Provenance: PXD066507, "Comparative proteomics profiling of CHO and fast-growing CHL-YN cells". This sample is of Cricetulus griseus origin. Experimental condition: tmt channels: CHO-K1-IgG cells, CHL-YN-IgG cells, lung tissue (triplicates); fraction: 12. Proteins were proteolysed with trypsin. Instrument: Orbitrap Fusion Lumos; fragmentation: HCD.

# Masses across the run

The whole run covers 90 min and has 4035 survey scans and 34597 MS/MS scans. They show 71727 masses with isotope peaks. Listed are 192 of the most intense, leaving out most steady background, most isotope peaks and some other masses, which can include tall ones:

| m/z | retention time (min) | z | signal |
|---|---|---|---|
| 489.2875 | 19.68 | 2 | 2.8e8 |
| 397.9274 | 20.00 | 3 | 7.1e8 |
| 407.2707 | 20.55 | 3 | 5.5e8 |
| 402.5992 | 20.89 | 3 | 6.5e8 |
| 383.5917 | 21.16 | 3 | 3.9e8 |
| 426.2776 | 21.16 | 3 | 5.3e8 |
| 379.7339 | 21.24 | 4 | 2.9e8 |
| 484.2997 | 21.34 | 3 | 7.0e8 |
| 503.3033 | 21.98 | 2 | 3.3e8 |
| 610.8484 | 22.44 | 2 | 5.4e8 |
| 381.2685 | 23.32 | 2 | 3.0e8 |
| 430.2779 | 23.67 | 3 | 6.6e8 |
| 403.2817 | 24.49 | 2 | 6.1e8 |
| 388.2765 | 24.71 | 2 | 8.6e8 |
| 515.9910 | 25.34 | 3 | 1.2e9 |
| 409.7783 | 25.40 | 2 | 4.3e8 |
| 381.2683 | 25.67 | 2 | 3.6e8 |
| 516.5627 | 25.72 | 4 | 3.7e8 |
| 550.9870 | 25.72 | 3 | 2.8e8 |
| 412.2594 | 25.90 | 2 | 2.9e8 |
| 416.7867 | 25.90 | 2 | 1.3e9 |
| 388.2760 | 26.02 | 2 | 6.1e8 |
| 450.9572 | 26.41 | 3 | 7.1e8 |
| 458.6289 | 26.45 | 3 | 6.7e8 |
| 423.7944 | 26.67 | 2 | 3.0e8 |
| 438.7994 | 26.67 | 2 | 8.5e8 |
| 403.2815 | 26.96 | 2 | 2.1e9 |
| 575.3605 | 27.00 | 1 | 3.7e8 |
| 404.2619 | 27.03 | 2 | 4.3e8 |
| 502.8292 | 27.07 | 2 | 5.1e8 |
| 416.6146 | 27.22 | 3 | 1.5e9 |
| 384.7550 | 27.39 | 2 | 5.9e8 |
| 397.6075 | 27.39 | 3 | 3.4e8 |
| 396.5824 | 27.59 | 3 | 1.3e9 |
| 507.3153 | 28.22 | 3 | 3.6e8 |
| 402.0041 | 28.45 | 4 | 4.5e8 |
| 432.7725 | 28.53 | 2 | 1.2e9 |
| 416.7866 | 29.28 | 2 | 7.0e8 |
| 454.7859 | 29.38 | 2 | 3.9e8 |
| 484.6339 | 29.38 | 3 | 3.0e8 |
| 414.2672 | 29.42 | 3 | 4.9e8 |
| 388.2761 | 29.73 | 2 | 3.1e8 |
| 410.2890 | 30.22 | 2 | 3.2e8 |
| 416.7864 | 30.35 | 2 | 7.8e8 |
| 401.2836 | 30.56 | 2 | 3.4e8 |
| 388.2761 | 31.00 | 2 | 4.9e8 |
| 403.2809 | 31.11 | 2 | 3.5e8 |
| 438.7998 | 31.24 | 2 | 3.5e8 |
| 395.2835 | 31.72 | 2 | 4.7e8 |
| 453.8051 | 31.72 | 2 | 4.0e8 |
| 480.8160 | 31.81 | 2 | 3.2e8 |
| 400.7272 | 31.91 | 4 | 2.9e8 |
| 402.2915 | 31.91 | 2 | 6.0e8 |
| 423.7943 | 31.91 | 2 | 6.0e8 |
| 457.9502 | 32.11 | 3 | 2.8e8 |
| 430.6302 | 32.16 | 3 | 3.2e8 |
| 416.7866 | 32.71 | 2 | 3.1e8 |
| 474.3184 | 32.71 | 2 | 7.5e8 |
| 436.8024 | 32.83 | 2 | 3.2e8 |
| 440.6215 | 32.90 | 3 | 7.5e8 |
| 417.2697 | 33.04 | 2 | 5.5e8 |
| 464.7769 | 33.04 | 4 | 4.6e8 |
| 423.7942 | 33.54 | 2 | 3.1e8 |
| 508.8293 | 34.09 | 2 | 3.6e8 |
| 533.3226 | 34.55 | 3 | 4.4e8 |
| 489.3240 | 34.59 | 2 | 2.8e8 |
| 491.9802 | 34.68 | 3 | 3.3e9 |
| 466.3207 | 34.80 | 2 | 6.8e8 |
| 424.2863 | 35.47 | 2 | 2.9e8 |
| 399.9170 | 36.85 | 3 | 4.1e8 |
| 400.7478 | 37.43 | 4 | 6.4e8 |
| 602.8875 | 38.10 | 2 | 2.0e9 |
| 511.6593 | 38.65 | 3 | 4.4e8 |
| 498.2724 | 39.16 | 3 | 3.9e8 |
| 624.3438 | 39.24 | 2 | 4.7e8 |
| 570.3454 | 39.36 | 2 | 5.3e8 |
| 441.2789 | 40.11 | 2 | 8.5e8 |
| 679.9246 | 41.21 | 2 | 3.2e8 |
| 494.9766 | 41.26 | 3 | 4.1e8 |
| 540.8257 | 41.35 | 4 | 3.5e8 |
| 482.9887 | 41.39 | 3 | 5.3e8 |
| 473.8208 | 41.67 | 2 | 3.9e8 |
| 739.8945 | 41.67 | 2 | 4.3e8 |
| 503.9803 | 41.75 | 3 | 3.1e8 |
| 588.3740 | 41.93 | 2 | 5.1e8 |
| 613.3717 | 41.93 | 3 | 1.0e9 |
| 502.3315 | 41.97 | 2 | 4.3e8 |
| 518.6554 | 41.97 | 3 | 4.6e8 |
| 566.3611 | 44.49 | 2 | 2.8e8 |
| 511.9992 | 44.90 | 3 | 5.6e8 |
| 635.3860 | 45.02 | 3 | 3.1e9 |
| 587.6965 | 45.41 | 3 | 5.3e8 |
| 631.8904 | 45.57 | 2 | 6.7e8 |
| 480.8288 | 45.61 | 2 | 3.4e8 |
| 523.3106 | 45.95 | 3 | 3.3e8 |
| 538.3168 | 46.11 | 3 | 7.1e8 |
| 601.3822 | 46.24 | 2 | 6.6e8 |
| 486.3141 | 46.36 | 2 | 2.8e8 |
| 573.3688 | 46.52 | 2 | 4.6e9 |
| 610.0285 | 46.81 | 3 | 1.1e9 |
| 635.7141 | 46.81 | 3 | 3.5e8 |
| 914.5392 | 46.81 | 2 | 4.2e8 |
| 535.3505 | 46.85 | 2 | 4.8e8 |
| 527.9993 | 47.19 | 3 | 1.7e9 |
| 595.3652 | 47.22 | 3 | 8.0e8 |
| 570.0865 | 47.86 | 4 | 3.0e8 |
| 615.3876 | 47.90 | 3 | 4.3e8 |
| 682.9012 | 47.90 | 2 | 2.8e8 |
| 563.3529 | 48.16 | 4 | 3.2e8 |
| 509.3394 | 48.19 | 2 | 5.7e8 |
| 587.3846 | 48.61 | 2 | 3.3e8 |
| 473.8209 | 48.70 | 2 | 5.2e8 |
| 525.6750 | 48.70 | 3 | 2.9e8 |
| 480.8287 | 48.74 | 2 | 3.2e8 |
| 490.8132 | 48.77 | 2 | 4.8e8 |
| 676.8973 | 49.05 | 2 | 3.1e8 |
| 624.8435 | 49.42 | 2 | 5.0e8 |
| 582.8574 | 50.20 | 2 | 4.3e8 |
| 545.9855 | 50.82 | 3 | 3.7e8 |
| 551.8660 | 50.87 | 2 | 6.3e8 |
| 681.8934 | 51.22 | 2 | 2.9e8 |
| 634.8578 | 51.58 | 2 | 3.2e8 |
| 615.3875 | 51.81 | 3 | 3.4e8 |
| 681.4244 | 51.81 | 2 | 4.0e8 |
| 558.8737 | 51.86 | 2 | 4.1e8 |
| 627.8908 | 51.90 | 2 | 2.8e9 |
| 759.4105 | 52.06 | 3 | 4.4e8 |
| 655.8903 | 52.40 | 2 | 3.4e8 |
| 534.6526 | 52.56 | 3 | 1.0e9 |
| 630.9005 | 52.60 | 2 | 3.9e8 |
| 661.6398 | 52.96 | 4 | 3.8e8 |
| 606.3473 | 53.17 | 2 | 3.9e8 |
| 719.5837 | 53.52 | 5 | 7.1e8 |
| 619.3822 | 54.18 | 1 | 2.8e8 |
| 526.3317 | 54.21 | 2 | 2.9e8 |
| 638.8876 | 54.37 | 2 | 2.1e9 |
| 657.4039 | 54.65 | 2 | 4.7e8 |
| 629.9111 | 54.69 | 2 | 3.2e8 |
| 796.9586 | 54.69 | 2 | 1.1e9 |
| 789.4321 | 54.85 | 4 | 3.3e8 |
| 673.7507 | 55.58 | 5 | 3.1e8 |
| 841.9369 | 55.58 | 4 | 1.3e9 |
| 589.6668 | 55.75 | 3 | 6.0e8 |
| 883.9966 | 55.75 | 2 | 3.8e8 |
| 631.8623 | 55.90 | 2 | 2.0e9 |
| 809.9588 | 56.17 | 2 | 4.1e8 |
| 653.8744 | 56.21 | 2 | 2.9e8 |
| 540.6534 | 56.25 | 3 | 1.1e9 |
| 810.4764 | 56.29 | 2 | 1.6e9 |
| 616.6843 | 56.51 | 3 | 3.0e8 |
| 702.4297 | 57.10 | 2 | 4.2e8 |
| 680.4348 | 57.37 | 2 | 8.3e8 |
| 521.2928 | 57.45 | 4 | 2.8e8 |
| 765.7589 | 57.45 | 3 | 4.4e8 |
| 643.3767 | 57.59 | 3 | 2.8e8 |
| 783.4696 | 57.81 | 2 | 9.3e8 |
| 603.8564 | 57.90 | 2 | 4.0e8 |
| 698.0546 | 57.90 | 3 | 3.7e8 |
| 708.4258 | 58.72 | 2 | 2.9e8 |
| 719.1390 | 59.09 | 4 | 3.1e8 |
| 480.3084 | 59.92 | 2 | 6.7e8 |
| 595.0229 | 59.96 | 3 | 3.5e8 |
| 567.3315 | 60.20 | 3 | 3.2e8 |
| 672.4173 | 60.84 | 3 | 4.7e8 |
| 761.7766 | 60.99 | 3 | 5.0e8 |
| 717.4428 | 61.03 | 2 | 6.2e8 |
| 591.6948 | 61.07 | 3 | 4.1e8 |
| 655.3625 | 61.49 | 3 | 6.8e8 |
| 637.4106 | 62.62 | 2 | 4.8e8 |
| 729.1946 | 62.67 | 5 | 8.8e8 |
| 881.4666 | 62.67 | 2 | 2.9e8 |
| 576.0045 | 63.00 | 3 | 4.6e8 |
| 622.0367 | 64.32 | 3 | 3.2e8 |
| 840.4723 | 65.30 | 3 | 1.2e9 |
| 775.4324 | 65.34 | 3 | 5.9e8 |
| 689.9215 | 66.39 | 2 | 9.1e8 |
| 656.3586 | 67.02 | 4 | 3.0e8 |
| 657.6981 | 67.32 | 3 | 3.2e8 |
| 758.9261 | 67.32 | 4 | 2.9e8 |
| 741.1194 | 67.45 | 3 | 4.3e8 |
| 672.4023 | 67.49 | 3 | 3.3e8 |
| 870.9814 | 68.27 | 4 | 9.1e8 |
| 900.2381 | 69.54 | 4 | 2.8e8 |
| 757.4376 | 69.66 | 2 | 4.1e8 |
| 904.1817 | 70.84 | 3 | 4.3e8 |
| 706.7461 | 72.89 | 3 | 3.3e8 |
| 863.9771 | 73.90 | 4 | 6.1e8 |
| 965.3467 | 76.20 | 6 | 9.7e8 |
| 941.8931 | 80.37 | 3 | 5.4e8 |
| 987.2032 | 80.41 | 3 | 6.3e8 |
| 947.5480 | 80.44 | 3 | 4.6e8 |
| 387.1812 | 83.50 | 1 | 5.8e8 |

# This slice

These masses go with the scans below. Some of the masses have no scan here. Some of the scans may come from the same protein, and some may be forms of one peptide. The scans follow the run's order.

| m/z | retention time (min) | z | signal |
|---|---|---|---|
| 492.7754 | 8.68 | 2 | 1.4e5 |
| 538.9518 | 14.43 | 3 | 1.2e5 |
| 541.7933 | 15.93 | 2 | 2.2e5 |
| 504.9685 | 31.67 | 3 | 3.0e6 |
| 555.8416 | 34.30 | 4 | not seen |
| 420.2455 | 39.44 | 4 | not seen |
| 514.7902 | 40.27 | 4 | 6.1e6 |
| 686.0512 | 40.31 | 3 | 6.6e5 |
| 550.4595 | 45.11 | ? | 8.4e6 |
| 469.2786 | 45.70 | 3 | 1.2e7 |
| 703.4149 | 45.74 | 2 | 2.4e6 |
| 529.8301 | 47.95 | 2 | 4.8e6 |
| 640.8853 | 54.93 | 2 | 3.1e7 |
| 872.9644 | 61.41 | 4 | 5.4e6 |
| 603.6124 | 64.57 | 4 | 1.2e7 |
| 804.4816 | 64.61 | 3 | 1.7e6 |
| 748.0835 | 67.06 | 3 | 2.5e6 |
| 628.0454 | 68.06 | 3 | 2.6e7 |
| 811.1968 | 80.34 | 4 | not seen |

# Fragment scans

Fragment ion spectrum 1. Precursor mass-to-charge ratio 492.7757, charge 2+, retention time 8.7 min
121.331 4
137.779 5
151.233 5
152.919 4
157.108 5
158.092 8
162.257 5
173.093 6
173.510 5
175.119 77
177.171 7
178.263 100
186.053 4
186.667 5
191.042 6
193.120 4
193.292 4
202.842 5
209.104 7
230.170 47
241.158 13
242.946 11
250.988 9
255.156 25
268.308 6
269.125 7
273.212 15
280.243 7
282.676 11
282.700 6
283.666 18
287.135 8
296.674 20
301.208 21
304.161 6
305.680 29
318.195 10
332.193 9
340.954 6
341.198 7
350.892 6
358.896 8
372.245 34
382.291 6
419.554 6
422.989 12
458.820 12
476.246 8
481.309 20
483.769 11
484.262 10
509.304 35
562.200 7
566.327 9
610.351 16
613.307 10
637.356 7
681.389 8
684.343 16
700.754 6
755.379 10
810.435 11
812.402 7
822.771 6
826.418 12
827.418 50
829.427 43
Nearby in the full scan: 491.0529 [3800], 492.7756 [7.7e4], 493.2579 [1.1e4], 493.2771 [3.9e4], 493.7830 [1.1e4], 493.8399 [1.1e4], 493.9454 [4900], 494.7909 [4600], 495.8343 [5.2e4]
Interpreted peaks: 175.12 y1 | 304.16 y2 | 476.25 y4 | 613.31 y5 | 684.34 y6 | 301.21 b1 | 372.25 b2 | 509.30 b3 | 610.35 b4 | 305.68 b4²⁺ | 681.39 b5 | 341.20 b5²⁺ | 810.44 b6 | 157.11 y1-H2O | 158.09 y1-NH3 | 287.14 y2-NH3 | 296.67 b4-H2O²⁺ | 332.19 b5-H2O²⁺ | 273.21 a1 | 481.31 a3 | 483.77 parent-H2O²⁺ | 484.26 parent-NH3²⁺ | 173.09 int TA | 209.10 int AH | 230.17 tag ion
Best match: [+229.1629]-AAHTAER, confident, 99%
Protein: Cdc42-interacting protein 4 (I79_008229, G3HCL8)

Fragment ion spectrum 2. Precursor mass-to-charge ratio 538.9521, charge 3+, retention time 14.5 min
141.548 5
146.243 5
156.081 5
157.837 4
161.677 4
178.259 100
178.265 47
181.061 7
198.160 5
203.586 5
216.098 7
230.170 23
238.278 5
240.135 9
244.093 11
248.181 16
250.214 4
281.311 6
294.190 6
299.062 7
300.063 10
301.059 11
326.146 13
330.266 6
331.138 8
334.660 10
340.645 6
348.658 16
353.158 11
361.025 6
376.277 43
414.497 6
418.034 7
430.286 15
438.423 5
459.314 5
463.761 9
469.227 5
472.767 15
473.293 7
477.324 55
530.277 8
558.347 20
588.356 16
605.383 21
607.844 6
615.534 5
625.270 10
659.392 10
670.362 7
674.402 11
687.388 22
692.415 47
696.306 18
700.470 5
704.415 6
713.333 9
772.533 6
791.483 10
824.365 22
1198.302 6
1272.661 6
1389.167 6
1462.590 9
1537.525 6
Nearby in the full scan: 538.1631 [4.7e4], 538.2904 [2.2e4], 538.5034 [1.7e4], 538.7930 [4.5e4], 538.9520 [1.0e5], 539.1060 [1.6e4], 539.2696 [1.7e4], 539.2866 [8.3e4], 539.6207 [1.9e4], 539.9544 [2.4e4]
Interpreted peaks: 376.28 y1 | 477.32 y2 | 605.38 y3 | 692.42 y4 | 791.48 y5 | 216.10 b2 | 353.16 b3 | 625.27 b6 | 696.31 b7 | 348.66 b7²⁺ | 824.37 b8 | 459.31 y2-H2O | 588.36 y3-NH3 | 294.19 y3-H2O²⁺ | 674.40 y4-H2O | 230.17 tag ion
Best match: SQHTGNAQVSQTK[+229.1629], confident, 99%
Protein: ATP-dependent RNA helicase (Ddx1, A0A8C2M6G7)

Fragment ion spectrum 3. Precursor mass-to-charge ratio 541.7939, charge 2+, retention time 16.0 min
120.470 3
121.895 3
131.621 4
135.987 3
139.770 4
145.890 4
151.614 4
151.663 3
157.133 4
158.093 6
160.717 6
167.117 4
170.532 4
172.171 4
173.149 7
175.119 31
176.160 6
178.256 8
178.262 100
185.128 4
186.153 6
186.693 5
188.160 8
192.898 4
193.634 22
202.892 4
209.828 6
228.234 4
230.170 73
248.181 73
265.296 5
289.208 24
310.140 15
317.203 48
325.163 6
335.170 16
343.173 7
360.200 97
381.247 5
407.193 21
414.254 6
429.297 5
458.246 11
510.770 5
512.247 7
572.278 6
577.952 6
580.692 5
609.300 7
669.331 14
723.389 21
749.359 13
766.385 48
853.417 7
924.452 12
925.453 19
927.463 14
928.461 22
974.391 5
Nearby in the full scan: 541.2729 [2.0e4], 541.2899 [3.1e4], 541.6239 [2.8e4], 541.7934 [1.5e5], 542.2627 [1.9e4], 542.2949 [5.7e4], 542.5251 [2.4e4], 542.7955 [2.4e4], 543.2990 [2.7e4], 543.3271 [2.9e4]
Interpreted peaks: 175.12 y1 | 360.20 y3 | 572.28 y5 | 669.33 y6 | 335.17 y6²⁺ | 766.39 y7 | 317.20 b1 | 414.25 b2 | 723.39 b5 | 158.09 y1-NH3 | 343.17 y3-NH3 | 749.36 y7-NH3 | 289.21 a1 | 310.14 int PPD | 407.19 int PPPD | 230.17 tag ion
Best match: [+229.1629]-SPPPDGQR, confident, 98%
Protein: Sorting nexin family member 21 (Snx21, A0A8C2M5C1)

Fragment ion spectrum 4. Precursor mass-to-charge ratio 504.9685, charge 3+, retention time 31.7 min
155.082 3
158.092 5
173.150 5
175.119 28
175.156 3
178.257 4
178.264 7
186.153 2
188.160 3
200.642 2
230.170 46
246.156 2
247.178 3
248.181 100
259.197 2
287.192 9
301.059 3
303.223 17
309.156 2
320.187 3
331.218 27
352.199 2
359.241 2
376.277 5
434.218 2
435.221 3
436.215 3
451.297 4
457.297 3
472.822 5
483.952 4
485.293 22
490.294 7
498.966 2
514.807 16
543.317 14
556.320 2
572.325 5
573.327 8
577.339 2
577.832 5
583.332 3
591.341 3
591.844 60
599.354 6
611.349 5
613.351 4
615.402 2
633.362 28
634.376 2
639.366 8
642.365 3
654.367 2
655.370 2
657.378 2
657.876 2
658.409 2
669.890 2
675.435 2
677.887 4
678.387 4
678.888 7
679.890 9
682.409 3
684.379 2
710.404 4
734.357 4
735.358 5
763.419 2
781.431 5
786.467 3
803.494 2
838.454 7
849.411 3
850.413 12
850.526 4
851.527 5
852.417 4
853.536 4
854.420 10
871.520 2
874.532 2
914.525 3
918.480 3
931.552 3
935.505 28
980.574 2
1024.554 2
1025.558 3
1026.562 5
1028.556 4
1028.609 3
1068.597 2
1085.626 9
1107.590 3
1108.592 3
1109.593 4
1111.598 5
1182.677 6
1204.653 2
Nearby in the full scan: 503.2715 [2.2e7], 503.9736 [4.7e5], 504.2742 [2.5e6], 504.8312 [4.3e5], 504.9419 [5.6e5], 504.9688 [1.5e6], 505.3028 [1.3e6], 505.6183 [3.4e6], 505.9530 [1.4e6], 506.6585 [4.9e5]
Interpreted peaks: none
Best match: no reliable match

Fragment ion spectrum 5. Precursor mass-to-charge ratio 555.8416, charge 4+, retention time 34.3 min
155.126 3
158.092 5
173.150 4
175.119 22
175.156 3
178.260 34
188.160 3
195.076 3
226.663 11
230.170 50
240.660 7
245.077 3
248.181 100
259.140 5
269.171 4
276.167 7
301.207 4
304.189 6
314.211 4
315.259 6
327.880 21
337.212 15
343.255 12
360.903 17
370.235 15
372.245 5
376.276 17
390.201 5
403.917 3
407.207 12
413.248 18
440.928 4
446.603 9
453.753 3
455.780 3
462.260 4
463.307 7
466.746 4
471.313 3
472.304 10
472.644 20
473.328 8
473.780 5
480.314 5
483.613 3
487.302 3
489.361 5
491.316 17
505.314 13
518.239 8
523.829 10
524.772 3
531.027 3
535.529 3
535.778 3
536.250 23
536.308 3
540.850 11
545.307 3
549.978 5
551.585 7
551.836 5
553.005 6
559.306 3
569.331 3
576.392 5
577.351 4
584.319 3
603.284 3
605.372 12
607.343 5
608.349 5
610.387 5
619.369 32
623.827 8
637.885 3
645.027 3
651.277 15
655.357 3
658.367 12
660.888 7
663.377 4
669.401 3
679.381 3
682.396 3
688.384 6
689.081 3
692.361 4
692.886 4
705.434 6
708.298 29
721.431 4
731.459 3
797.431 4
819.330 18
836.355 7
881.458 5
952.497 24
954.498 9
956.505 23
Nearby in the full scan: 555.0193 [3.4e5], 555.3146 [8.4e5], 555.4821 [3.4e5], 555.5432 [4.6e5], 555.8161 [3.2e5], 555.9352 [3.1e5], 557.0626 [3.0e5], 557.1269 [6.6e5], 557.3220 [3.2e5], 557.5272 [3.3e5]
Interpreted peaks: none
Best match: unidentified

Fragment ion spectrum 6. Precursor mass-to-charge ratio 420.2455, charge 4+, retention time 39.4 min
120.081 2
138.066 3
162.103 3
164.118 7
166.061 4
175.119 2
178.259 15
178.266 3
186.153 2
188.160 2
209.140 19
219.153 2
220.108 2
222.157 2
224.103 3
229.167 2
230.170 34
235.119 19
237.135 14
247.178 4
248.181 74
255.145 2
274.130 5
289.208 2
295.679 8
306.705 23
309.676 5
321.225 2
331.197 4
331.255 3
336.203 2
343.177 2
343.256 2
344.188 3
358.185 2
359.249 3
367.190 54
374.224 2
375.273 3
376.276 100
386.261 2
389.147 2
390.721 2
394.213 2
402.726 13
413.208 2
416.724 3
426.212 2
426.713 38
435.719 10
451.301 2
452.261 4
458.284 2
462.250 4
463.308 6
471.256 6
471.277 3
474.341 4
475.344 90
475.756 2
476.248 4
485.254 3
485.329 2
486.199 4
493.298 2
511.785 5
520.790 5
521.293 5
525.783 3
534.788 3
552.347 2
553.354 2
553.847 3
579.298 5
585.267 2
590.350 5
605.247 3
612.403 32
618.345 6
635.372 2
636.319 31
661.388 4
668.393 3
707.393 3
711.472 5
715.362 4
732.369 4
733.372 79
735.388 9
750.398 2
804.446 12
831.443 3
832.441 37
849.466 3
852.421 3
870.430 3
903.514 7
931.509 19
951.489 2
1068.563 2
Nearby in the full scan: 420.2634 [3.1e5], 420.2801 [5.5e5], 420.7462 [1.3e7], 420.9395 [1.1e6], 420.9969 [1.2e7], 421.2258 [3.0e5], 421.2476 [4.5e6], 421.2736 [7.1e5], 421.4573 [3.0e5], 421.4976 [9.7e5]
Interpreted peaks: none
Best match: no reliable match

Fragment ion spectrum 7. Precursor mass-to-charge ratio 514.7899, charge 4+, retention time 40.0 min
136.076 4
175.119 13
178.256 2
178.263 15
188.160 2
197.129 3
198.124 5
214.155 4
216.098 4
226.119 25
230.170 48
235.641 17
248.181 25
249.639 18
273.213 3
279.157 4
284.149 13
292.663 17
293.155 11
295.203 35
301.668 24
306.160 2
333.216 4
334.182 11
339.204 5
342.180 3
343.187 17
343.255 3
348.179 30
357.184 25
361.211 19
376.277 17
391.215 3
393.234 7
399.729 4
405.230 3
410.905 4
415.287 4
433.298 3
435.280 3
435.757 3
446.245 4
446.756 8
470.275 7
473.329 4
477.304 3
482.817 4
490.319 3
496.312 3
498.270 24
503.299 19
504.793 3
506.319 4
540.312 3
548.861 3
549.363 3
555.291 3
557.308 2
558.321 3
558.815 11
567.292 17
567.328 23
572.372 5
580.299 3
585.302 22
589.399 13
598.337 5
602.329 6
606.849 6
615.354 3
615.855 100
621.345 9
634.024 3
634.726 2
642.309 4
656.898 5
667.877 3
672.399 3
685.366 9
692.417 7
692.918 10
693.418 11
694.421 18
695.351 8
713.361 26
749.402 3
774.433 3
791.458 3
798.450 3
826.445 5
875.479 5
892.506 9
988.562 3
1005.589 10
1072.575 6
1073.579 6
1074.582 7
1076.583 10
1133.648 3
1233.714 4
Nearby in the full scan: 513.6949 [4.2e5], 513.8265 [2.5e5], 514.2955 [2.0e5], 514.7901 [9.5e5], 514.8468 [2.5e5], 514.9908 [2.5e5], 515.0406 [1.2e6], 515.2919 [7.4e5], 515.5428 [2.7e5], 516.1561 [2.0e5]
Interpreted peaks: 175.12 y1 | 589.40 y3 | 295.20 y3²⁺ | 791.46 y5 | 892.51 y6 | 446.76 y6²⁺ | 1005.59 y7 | 503.30 y7²⁺ | 1133.65 y8 | 567.33 y8²⁺ | 615.86 y9²⁺ | 410.91 y9³⁺ | 672.40 y10²⁺ | 361.21 b1 | 498.27 b2 | 249.64 b2²⁺ | 585.30 b3 | 293.16 b3²⁺ | 713.36 b4 | 357.18 b4²⁺ | 826.45 b5 | 572.37 y3-NH3 | 774.43 y5-NH3 | 875.48 y6-NH3 | 988.56 y7-NH3 | 558.32 y8-H2O²⁺ | 558.82 y8-NH3²⁺ | 606.85 y9-H2O²⁺ | 567.29 b3-H2O | 284.15 b3-H2O²⁺ | 695.35 b4-H2O | 348.18 b4-H2O²⁺ | 333.22 a1 | 470.28 a2 | 557.31 a3 | 685.37 a4 | 798.45 a5 | 198.12 int PQ-CO | 216.10 int SQ | 226.12 int PQ | 339.20 int QIP | 415.29 int GK[+229.1629] | 642.31 int PQITSD | 230.17 tag ion
Best match: [+229.1629]-MHSQIPQITSDGK[+229.1629]R, confident, 99%
Protein: ATP-dependent RNA helicase (Ddx1, A0A8C2M6G7)

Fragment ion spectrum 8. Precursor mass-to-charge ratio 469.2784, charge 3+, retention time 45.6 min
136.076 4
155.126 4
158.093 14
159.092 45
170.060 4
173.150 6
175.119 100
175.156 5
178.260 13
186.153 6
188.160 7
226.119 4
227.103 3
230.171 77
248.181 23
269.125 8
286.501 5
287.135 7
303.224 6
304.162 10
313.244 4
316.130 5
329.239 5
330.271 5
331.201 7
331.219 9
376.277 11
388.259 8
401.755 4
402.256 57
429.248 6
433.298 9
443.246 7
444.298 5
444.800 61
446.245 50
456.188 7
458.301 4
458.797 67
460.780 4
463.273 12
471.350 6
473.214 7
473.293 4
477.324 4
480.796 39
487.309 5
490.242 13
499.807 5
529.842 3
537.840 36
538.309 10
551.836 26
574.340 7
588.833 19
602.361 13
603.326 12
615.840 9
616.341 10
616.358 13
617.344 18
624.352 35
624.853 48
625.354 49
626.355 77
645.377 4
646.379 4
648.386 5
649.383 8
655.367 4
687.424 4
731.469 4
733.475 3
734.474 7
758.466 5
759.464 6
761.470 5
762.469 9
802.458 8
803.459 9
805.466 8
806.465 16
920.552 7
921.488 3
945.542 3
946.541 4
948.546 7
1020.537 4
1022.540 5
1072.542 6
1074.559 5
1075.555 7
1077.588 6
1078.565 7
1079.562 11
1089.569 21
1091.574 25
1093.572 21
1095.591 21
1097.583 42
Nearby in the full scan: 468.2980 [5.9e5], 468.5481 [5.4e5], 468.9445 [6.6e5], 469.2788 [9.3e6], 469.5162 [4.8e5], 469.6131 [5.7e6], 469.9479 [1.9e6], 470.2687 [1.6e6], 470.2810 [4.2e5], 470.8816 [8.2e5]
Interpreted peaks: 175.12 y1 | 304.16 y2 | 490.24 y3 | 603.33 y4 | 480.80 y5²⁺ | 538.31 y6²⁺ | 331.22 b1 | 446.25 b2 | 402.26 b3²⁺ | 458.80 b4²⁺ | 551.84 b5²⁺ | 616.36 b6²⁺ | 158.09 y1-NH3 | 287.14 y2-NH3 | 473.21 y3-NH3 | 303.22 a1 | 463.27 parent-H2O³⁺ | 159.09 imm(W) | 230.17 tag ion
Best match: [+229.1629]-TDK[+229.1629]LWER, confident, 99%
Protein: ATP-dependent RNA helicase (Ddx1, A0A8C2M6G7)

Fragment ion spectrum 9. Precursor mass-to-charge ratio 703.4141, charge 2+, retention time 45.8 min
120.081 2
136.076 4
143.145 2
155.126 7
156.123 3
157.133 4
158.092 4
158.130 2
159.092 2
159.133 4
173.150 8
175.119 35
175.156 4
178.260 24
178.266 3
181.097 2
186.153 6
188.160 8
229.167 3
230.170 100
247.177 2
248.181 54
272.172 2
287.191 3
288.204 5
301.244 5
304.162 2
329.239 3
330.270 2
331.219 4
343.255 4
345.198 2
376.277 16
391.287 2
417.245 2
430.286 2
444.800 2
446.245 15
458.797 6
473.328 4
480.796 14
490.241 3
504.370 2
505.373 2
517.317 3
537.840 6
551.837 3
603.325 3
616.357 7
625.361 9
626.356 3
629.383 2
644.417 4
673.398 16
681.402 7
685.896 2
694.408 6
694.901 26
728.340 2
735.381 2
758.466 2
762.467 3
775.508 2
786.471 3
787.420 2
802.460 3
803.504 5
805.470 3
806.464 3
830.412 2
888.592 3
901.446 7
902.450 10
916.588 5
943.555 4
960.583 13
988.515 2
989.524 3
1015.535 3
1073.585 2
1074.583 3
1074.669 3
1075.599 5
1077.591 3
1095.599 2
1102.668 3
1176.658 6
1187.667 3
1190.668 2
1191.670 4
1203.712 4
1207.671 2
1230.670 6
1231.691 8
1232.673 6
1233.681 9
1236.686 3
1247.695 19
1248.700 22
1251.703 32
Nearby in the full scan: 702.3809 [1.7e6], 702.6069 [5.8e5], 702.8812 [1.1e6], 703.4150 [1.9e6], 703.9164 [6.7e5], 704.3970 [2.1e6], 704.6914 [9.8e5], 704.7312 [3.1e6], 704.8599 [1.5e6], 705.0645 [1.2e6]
Same neutral mass as scan 8, at another charge and at about the same time. Shared peaks include that scan's b4²⁺, b5²⁺, b6²⁺, y1, y2, y3, y4 and y5²⁺.
Interpreted peaks: 175.12 y1 | 304.16 y2 | 490.24 y3 | 603.33 y4 | 960.58 y5 | 480.80 y5²⁺ | 331.22 b1 | 446.25 b2 | 803.50 b3 | 916.59 b4 | 458.80 b4²⁺ | 1102.67 b5 | 551.84 b5²⁺ | 616.36 b6²⁺ | 158.09 y1-NH3 | 943.56 y5-NH3 | 786.47 b3-NH3 | 775.51 a3 | 888.59 a4 | 1074.67 a5 | 694.41 parent-H2O²⁺ | 694.90 parent-NH3²⁺ | 159.09 imm(W) | 230.17 tag ion
Best match: [+229.1629]-TDK[+229.1629]LWER, confident, 99%
Protein: ATP-dependent RNA helicase (Ddx1, A0A8C2M6G7)

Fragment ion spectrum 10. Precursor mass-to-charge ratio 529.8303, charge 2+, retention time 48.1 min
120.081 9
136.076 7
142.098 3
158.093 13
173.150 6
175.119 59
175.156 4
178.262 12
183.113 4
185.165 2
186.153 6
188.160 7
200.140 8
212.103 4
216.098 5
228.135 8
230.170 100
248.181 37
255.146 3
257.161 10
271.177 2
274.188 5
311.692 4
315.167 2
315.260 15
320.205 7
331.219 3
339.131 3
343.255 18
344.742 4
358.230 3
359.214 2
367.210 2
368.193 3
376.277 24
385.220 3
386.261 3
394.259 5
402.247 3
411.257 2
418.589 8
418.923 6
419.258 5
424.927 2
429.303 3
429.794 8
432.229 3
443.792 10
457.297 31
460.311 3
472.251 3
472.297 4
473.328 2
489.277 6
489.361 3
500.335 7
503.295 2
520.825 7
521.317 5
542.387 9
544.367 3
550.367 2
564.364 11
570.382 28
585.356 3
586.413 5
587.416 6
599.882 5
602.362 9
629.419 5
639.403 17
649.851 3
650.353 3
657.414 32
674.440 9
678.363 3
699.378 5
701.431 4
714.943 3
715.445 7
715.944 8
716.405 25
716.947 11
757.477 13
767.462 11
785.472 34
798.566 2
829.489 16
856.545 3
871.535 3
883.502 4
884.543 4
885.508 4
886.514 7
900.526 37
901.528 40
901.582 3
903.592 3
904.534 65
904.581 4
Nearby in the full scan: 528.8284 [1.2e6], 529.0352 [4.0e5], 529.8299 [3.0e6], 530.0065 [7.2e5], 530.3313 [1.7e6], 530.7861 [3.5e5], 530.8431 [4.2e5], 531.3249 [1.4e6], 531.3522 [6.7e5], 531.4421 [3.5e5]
Interpreted peaks: 175.12 y1 | 274.19 y2 | 402.25 y3 | 489.28 y4 | 602.36 y5 | 716.41 y6 | 343.26 b1 | 457.30 b2 | 570.38 b3 | 657.41 b4 | 785.47 b5 | 884.54 b6 | 158.09 y1-NH3 | 257.16 y2-NH3 | 385.22 y3-NH3 | 472.25 y4-NH3 | 699.38 y6-NH3 | 639.40 b4-H2O | 767.46 b5-H2O | 315.26 a1 | 429.30 a2 | 542.39 a3 | 629.42 a4 | 757.48 a5 | 856.55 a6 | 520.83 parent-H2O²⁺ | 521.32 parent-NH3²⁺ | 315.17 int NLS | 230.17 tag ion
Best match: [+229.1629]-LNLSQVR, confident, 99%
Protein: ATP-dependent RNA helicase (Ddx1, A0A8C2M6G7)

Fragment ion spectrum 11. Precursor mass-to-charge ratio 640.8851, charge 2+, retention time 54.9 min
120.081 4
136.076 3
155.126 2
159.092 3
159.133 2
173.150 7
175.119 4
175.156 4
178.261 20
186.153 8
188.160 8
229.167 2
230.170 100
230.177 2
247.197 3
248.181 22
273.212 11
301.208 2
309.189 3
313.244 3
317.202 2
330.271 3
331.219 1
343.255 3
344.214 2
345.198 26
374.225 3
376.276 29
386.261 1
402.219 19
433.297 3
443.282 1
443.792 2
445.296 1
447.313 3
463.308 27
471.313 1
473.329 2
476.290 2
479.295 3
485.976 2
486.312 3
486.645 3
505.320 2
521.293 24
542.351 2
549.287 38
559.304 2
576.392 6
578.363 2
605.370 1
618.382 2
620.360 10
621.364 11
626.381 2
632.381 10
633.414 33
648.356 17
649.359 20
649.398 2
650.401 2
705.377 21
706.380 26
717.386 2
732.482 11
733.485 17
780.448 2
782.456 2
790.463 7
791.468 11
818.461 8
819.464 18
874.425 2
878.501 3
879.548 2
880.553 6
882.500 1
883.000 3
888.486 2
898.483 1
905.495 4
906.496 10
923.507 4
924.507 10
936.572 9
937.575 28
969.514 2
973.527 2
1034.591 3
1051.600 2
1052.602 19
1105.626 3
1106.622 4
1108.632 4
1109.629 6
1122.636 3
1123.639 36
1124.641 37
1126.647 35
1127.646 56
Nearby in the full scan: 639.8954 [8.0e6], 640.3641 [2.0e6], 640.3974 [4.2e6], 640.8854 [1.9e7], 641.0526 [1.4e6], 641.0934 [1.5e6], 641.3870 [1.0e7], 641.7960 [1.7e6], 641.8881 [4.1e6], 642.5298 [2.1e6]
Interpreted peaks: 376.28 y1 | 463.31 y2 | 576.39 y3 | 633.41 y4 | 732.48 y5 | 879.55 y6 | 936.57 y7 | 345.20 b1 | 402.22 b2 | 549.29 b3 | 648.36 b4 | 705.38 b5 | 818.46 b6 | 905.50 b7 | 445.30 y2-H2O | 317.20 a1 | 374.23 a2 | 521.29 a3 | 620.36 a4 | 790.46 a6 | 120.08 imm(F) | 230.17 tag ion
Best match: [+229.1629]-DGFVGLSK[+229.1629], confident, 99%
Protein: ATP-dependent RNA helicase (Ddx1, A0A8C2M6G7)

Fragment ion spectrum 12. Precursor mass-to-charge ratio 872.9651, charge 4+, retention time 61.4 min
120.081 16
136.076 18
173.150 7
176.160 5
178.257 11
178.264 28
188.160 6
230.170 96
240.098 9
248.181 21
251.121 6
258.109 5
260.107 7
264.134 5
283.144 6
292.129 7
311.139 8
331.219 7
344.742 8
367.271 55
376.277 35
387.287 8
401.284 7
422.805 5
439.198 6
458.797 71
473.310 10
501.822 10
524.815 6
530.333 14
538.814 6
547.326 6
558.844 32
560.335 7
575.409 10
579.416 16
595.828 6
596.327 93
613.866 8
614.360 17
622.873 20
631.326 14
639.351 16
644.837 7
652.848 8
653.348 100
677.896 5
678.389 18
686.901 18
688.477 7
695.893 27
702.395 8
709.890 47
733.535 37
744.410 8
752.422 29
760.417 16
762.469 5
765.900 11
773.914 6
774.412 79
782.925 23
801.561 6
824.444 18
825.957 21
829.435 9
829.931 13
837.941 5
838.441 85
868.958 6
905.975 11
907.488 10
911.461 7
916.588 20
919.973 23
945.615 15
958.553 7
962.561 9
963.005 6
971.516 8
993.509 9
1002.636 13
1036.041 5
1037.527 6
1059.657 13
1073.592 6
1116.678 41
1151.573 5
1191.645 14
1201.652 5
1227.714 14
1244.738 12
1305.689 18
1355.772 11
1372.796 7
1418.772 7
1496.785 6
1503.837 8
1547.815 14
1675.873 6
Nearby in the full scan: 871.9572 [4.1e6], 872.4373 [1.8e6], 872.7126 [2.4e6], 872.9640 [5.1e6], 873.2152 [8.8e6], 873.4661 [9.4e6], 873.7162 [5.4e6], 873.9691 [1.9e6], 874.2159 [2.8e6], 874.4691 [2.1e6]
Interpreted peaks: 376.28 y1 | 733.54 y2 | 367.27 y2²⁺ | 945.62 y4 | 473.31 y4²⁺ | 1002.64 y5 | 501.82 y5²⁺ | 1059.66 y6 | 530.33 y6²⁺ | 1116.68 y7 | 558.84 y7²⁺ | 1244.74 y8 | 622.87 y8²⁺ | 1372.80 y9 | 686.90 y9²⁺ | 1503.84 y10 | 752.42 y10²⁺ | 825.96 y11²⁺ | 907.49 y12²⁺ | 971.52 y13²⁺ | 1036.04 y14²⁺ | 331.22 b1 | 688.48 b2 | 344.74 b2²⁺ | 801.56 b3 | 401.28 b3²⁺ | 916.59 b4 | 458.80 b4²⁺ | 538.81 b5²⁺ | 1191.65 b6 | 596.33 b6²⁺ | 1305.69 b7 | 653.35 b7²⁺ | 1418.77 b8 | 709.89 b8²⁺ | 1547.82 b9 | 774.41 b9²⁺ | 1675.87 b10 | 838.44 b10²⁺ | 919.97 b11²⁺ | 993.51 b12²⁺ | 1227.71 y8-NH3 | 613.87 y8-H2O²⁺ | 614.36 y8-NH3²⁺ | 1355.77 y9-NH3 | 677.90 y9-H2O²⁺ | 678.39 y9-NH3²⁺ | 963.01 y13-NH3²⁺ | 644.84 b7-NH3²⁺ | 765.90 b9-NH3²⁺ | 829.44 b10-H2O²⁺ | 829.93 b10-NH3²⁺ | 911.46 b11-NH3²⁺ | 240.10 int EQ-H2O | 258.11 int EQ | 260.11 int MQ | 264.13 int QY-CO | 283.14 int YF-CO | 292.13 int QY | 311.14 int YF | 439.20 int QYF | 120.08 imm(F) | 136.08 imm(Y) | 230.17 tag ion
Best match: [+229.1629]-TK[+229.1629]IDC[+57.0215]DNLEQYFMQQGGGPDK[+229.1629]K[+229.1629], confident, 99%
Protein: ATP-dependent RNA helicase (Ddx1, A0A8C2M6G7)

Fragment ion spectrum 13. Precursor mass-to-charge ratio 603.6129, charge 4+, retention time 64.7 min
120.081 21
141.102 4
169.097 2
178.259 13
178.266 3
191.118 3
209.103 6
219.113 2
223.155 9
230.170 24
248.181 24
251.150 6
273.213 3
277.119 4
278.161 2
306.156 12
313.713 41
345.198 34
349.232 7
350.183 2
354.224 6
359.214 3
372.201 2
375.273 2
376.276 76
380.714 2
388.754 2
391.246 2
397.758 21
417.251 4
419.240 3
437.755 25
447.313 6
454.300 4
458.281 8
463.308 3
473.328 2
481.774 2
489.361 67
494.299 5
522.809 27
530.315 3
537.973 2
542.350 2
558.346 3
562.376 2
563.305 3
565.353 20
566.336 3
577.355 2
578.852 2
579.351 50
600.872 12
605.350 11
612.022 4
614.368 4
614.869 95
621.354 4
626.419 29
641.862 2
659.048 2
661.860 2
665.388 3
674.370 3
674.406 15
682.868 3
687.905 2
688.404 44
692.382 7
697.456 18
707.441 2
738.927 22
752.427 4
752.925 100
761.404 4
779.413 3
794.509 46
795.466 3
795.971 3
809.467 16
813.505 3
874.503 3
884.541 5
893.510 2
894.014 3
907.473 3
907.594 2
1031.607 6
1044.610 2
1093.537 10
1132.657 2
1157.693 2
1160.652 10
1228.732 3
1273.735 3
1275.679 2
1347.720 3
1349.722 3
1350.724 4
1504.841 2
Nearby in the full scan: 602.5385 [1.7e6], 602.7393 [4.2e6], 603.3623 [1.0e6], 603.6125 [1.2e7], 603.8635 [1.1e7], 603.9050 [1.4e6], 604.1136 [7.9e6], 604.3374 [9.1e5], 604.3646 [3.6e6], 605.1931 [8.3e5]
Interpreted peaks: 376.28 y1 | 489.36 y2 | 626.42 y3 | 313.71 y3²⁺ | 697.46 y4 | 349.23 y4²⁺ | 794.51 y5 | 397.76 y5²⁺ | 907.59 y6 | 454.30 y6²⁺ | 345.20 b1 | 874.50 b4 | 437.76 b4²⁺ | 494.30 b5²⁺ | 1044.61 b6 | 522.81 b6²⁺ | 1157.69 b7 | 579.35 b7²⁺ | 1228.73 b8 | 614.87 b8²⁺ | 688.40 b9²⁺ | 1504.84 b10 | 752.93 b10²⁺ | 809.47 b11²⁺ | 893.51 b13²⁺ | 141.10 int PA-CO | 169.10 int PA | 191.12 int AF-CO | 209.10 int AH | 219.11 int AF | 223.16 int HI-CO | 251.15 int HI | 277.12 int FE | 306.16 int PAH | 419.24 int IPAH | 530.32 int GK[+229.1629]D | 120.08 imm(F) | 230.17 tag ion | 894.01 b13²⁺ isotope
Best match: [+229.1629]-N[+0.9840]GK[+229.1629]DLGLAFEIPAHIK[+229.1629], confident, 99%
Protein: ATP-dependent RNA helicase (Ddx1, A0A8C2M6G7)

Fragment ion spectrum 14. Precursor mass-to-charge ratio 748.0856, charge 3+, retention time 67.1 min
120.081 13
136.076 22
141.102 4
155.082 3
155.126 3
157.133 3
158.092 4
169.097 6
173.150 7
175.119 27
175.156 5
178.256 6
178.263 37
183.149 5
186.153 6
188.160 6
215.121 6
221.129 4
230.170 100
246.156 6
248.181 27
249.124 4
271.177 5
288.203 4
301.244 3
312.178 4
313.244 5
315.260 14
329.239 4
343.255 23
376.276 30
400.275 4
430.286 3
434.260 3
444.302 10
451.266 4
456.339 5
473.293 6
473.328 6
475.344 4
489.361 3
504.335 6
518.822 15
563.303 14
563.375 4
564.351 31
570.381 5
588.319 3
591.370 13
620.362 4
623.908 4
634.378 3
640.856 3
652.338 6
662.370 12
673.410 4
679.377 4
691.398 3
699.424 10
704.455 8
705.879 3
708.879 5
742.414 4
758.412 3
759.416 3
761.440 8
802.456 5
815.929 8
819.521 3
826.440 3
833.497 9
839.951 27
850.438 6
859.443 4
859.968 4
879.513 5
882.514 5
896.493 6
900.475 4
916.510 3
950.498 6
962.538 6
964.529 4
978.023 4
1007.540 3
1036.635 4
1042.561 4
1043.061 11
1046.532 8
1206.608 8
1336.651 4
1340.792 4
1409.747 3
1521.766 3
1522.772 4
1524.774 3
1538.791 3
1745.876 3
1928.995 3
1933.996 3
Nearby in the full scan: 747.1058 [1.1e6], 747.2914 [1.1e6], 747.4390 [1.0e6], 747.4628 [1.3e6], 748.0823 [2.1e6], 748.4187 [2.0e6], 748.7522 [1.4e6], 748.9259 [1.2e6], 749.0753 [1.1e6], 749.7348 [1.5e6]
Interpreted peaks: 175.12 y1 | 288.20 y2 | 451.27 y3 | 564.35 y4 | 679.38 y5 | 1036.64 y6 | 518.82 y6²⁺ | 640.86 y8²⁺ | 1409.75 y9 | 1538.79 y10 | 826.44 y11²⁺ | 950.50 y13²⁺ | 343.26 b1 | 444.30 b2 | 591.37 b3 | 704.46 b4 | 833.50 b5 | 962.54 b6 | 1206.61 b8 | 839.95 b10²⁺ | 896.49 b11²⁺ | 978.02 b12²⁺ | 158.09 y1-NH3 | 271.18 y2-NH3 | 1521.77 y10-NH3 | 315.26 a1 | 563.38 a3 | 742.41 parent-NH3³⁺ | 588.32 int DK[+229.1629]D | 120.08 imm(F) | 136.08 imm(Y) | 230.17 tag ion | 1522.77 y10-NH3 isotope
Best match: [+229.1629]-LTFLEEEDK[+229.1629]DLYIR, confident, 99%
Protein: Dipeptidyl peptidase 3 (H671_3g10129, A0A061IAX6)

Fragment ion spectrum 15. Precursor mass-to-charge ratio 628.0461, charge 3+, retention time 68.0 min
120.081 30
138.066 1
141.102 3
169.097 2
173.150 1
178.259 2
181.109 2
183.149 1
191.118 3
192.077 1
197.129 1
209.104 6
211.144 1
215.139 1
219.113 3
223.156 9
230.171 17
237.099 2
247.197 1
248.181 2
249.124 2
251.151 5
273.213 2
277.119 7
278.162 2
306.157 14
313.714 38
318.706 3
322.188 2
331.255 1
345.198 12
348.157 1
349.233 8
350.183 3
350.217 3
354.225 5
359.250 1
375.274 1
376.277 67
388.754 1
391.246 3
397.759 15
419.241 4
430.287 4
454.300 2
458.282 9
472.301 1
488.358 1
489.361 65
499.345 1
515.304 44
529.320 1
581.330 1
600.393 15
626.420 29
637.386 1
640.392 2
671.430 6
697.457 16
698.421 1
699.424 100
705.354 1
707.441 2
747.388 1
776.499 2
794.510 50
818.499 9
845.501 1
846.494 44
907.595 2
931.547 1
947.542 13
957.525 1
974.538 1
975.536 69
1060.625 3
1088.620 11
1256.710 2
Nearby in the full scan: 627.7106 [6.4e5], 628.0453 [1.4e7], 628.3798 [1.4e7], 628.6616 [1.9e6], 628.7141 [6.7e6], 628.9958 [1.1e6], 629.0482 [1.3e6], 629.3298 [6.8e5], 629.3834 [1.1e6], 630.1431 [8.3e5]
Compared with scan 13, the neutral mass is about 529.31 Da lighter. Shared peaks include that scan's y3, y3²⁺, y4, y4²⁺, y5, y5²⁺, y6 and y6²⁺. Moved by the same mass: that scan's b4 to 345.20 (b1 here), b6 to 515.30 (b3 here), b8 to 699.42 (b5 here), b10 to 975.54 (b7 here).
Interpreted peaks: 376.28 y1 | 489.36 y2 | 626.42 y3 | 313.71 y3²⁺ | 697.46 y4 | 349.23 y4²⁺ | 794.51 y5 | 397.76 y5²⁺ | 907.60 y6 | 454.30 y6²⁺ | 345.20 b1 | 458.28 b2 | 515.30 b3 | 699.42 b5 | 846.49 b6 | 975.54 b7 | 1088.62 b8 | 1256.71 b10 | 359.25 y1-NH3 | 957.53 b7-H2O | 430.29 a2 | 671.43 a5 | 818.50 a6 | 947.54 a7 | 1060.63 a8 | 141.10 int PA-CO | 169.10 int PA | 181.11 int AH-CO | 183.15 int IP-CO | 191.12 int AF-CO | 209.10 int AH | 211.14 int IP | 219.11 int AF | 223.16 int HI-CO | 249.12 int FE-CO | 251.15 int HI | 277.12 int FE | 306.16 int PAH | 322.19 int AHI | 348.16 int AFE | 419.24 int IPAH | 120.08 imm(F) | 230.17 tag ion
Best match: [+229.1629]-DLGLAFEIPAHIK[+229.1629], confident, 99%
Protein: ATP-dependent RNA helicase (Ddx1, A0A8C2M6G7)

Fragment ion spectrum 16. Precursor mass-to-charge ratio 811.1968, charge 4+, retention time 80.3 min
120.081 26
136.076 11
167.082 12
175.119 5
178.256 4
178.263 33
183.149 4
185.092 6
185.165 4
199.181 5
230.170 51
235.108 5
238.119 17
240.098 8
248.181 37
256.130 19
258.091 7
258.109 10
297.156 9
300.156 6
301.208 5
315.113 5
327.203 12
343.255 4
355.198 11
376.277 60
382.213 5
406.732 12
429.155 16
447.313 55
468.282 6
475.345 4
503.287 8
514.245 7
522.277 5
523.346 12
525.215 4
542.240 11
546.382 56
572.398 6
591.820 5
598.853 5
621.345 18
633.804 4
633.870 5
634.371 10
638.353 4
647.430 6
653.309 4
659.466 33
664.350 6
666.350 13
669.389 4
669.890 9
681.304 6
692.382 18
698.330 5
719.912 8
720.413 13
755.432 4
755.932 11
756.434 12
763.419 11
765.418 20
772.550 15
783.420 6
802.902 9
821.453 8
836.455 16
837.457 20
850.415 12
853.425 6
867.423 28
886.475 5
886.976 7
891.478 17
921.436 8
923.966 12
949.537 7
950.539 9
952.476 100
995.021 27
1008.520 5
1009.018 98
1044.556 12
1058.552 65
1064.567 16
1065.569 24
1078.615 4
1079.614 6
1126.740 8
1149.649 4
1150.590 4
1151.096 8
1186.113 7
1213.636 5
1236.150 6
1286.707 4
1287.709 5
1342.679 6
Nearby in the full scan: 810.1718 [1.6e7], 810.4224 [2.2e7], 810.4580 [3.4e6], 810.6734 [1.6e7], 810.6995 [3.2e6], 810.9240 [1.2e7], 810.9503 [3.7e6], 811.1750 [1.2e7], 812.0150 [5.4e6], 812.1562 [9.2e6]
Interpreted peaks: 376.28 y1 | 523.35 y2 | 1078.62 y7 | 1149.65 y8 | 1286.71 y9 | 522.28 b2 | 621.35 b3 | 692.38 b4 | 763.42 b5 | 891.48 b6 | 1044.56 b8-NH3 | 120.08 imm(F) | 136.08 imm(Y) | 230.17 tag ion | 1079.61 y7 isotope | 1287.71 y9 isotope
Best match: [+229.1629]-EYVAAQLGQ[+0.9840]LPAQLLEHAVNENVFK[+229.1629] picked at isotope +1, tentative, 40%; alternatively [+229.1629]-EYVAAQLGQLPAQ[+0.9840]LLEHAVNENVFK[+229.1629] picked at isotope +1, tentative, 40%; alternatively [+229.1629]-EYVAAQLGQLPAQLLEHAVNENVFK[+229.1629] picked at isotope +2, doubtful, 5%
The extra dalton could be deamidation or an isotope peak.
Protein: Scaffold attachment factor B2 isoform X1 (Safb2, A0A9J7H1T5)

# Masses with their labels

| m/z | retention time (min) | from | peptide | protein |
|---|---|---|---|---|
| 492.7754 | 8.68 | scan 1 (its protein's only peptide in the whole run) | [+229.1629]-AAHTAER | Cdc42-interacting protein 4 (G3HCL8) (rests on one peptide) |
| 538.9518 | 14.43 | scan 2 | SQHTGNAQVSQTK[+229.1629] | Ddx1 |
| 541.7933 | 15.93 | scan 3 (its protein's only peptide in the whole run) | [+229.1629]-SPPPDGQR | Snx21 (rests on one peptide) |
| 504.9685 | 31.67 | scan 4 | unknown | - |
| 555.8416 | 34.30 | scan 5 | unknown | - |
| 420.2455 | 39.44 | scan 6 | unknown | - |
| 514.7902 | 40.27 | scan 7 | [+229.1629]-MHSQIPQITSDGK[+229.1629]R | Ddx1 |
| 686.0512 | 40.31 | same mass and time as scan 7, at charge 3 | [+229.1629]-MHSQIPQITSDGK[+229.1629]R | Ddx1 |
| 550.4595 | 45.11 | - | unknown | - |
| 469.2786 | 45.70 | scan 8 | [+229.1629]-TDK[+229.1629]LWER | Ddx1 |
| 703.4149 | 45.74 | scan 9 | [+229.1629]-TDK[+229.1629]LWER | Ddx1 |
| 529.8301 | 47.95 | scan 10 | [+229.1629]-LNLSQVR | Ddx1 |
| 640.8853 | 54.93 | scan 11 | [+229.1629]-DGFVGLSK[+229.1629] | Ddx1 |
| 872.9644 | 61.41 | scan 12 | [+229.1629]-TK[+229.1629]IDC[+57.0215]DNLEQYFMQQGGGPDK[+229.1629]K[+229.1629] | Ddx1 |
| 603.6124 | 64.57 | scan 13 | [+229.1629]-N[+0.9840]GK[+229.1629]DLGLAFEIPAHIK[+229.1629] | Ddx1 |
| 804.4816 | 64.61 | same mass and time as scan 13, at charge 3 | [+229.1629]-N[+0.9840]GK[+229.1629]DLGLAFEIPAHIK[+229.1629] | Ddx1 |
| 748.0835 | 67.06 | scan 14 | [+229.1629]-LTFLEEEDK[+229.1629]DLYIR | Dipeptidyl peptidase 3 (A0A061IAX6) |
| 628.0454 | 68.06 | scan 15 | [+229.1629]-DLGLAFEIPAHIK[+229.1629] | Ddx1 |
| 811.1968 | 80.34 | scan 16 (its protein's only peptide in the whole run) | [+229.1629]-EYVAAQLGQ[+0.9840]LPAQLLEHAVNENVFK[+229.1629] picked at isotope +1 (uncertain) | Safb2 (rests on one peptide) |

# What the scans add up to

- Scans 2, 7, 8, 9, 10, 11, 12, 13 and 15: 8 peptides of ATP-dependent RNA helicase (Ddx1, A0A8C2M6G7). These scans cover residues 208-223, 253-260, 269-281, 359-365, 387-400, 452-458 and 515-536 of its 740 residues.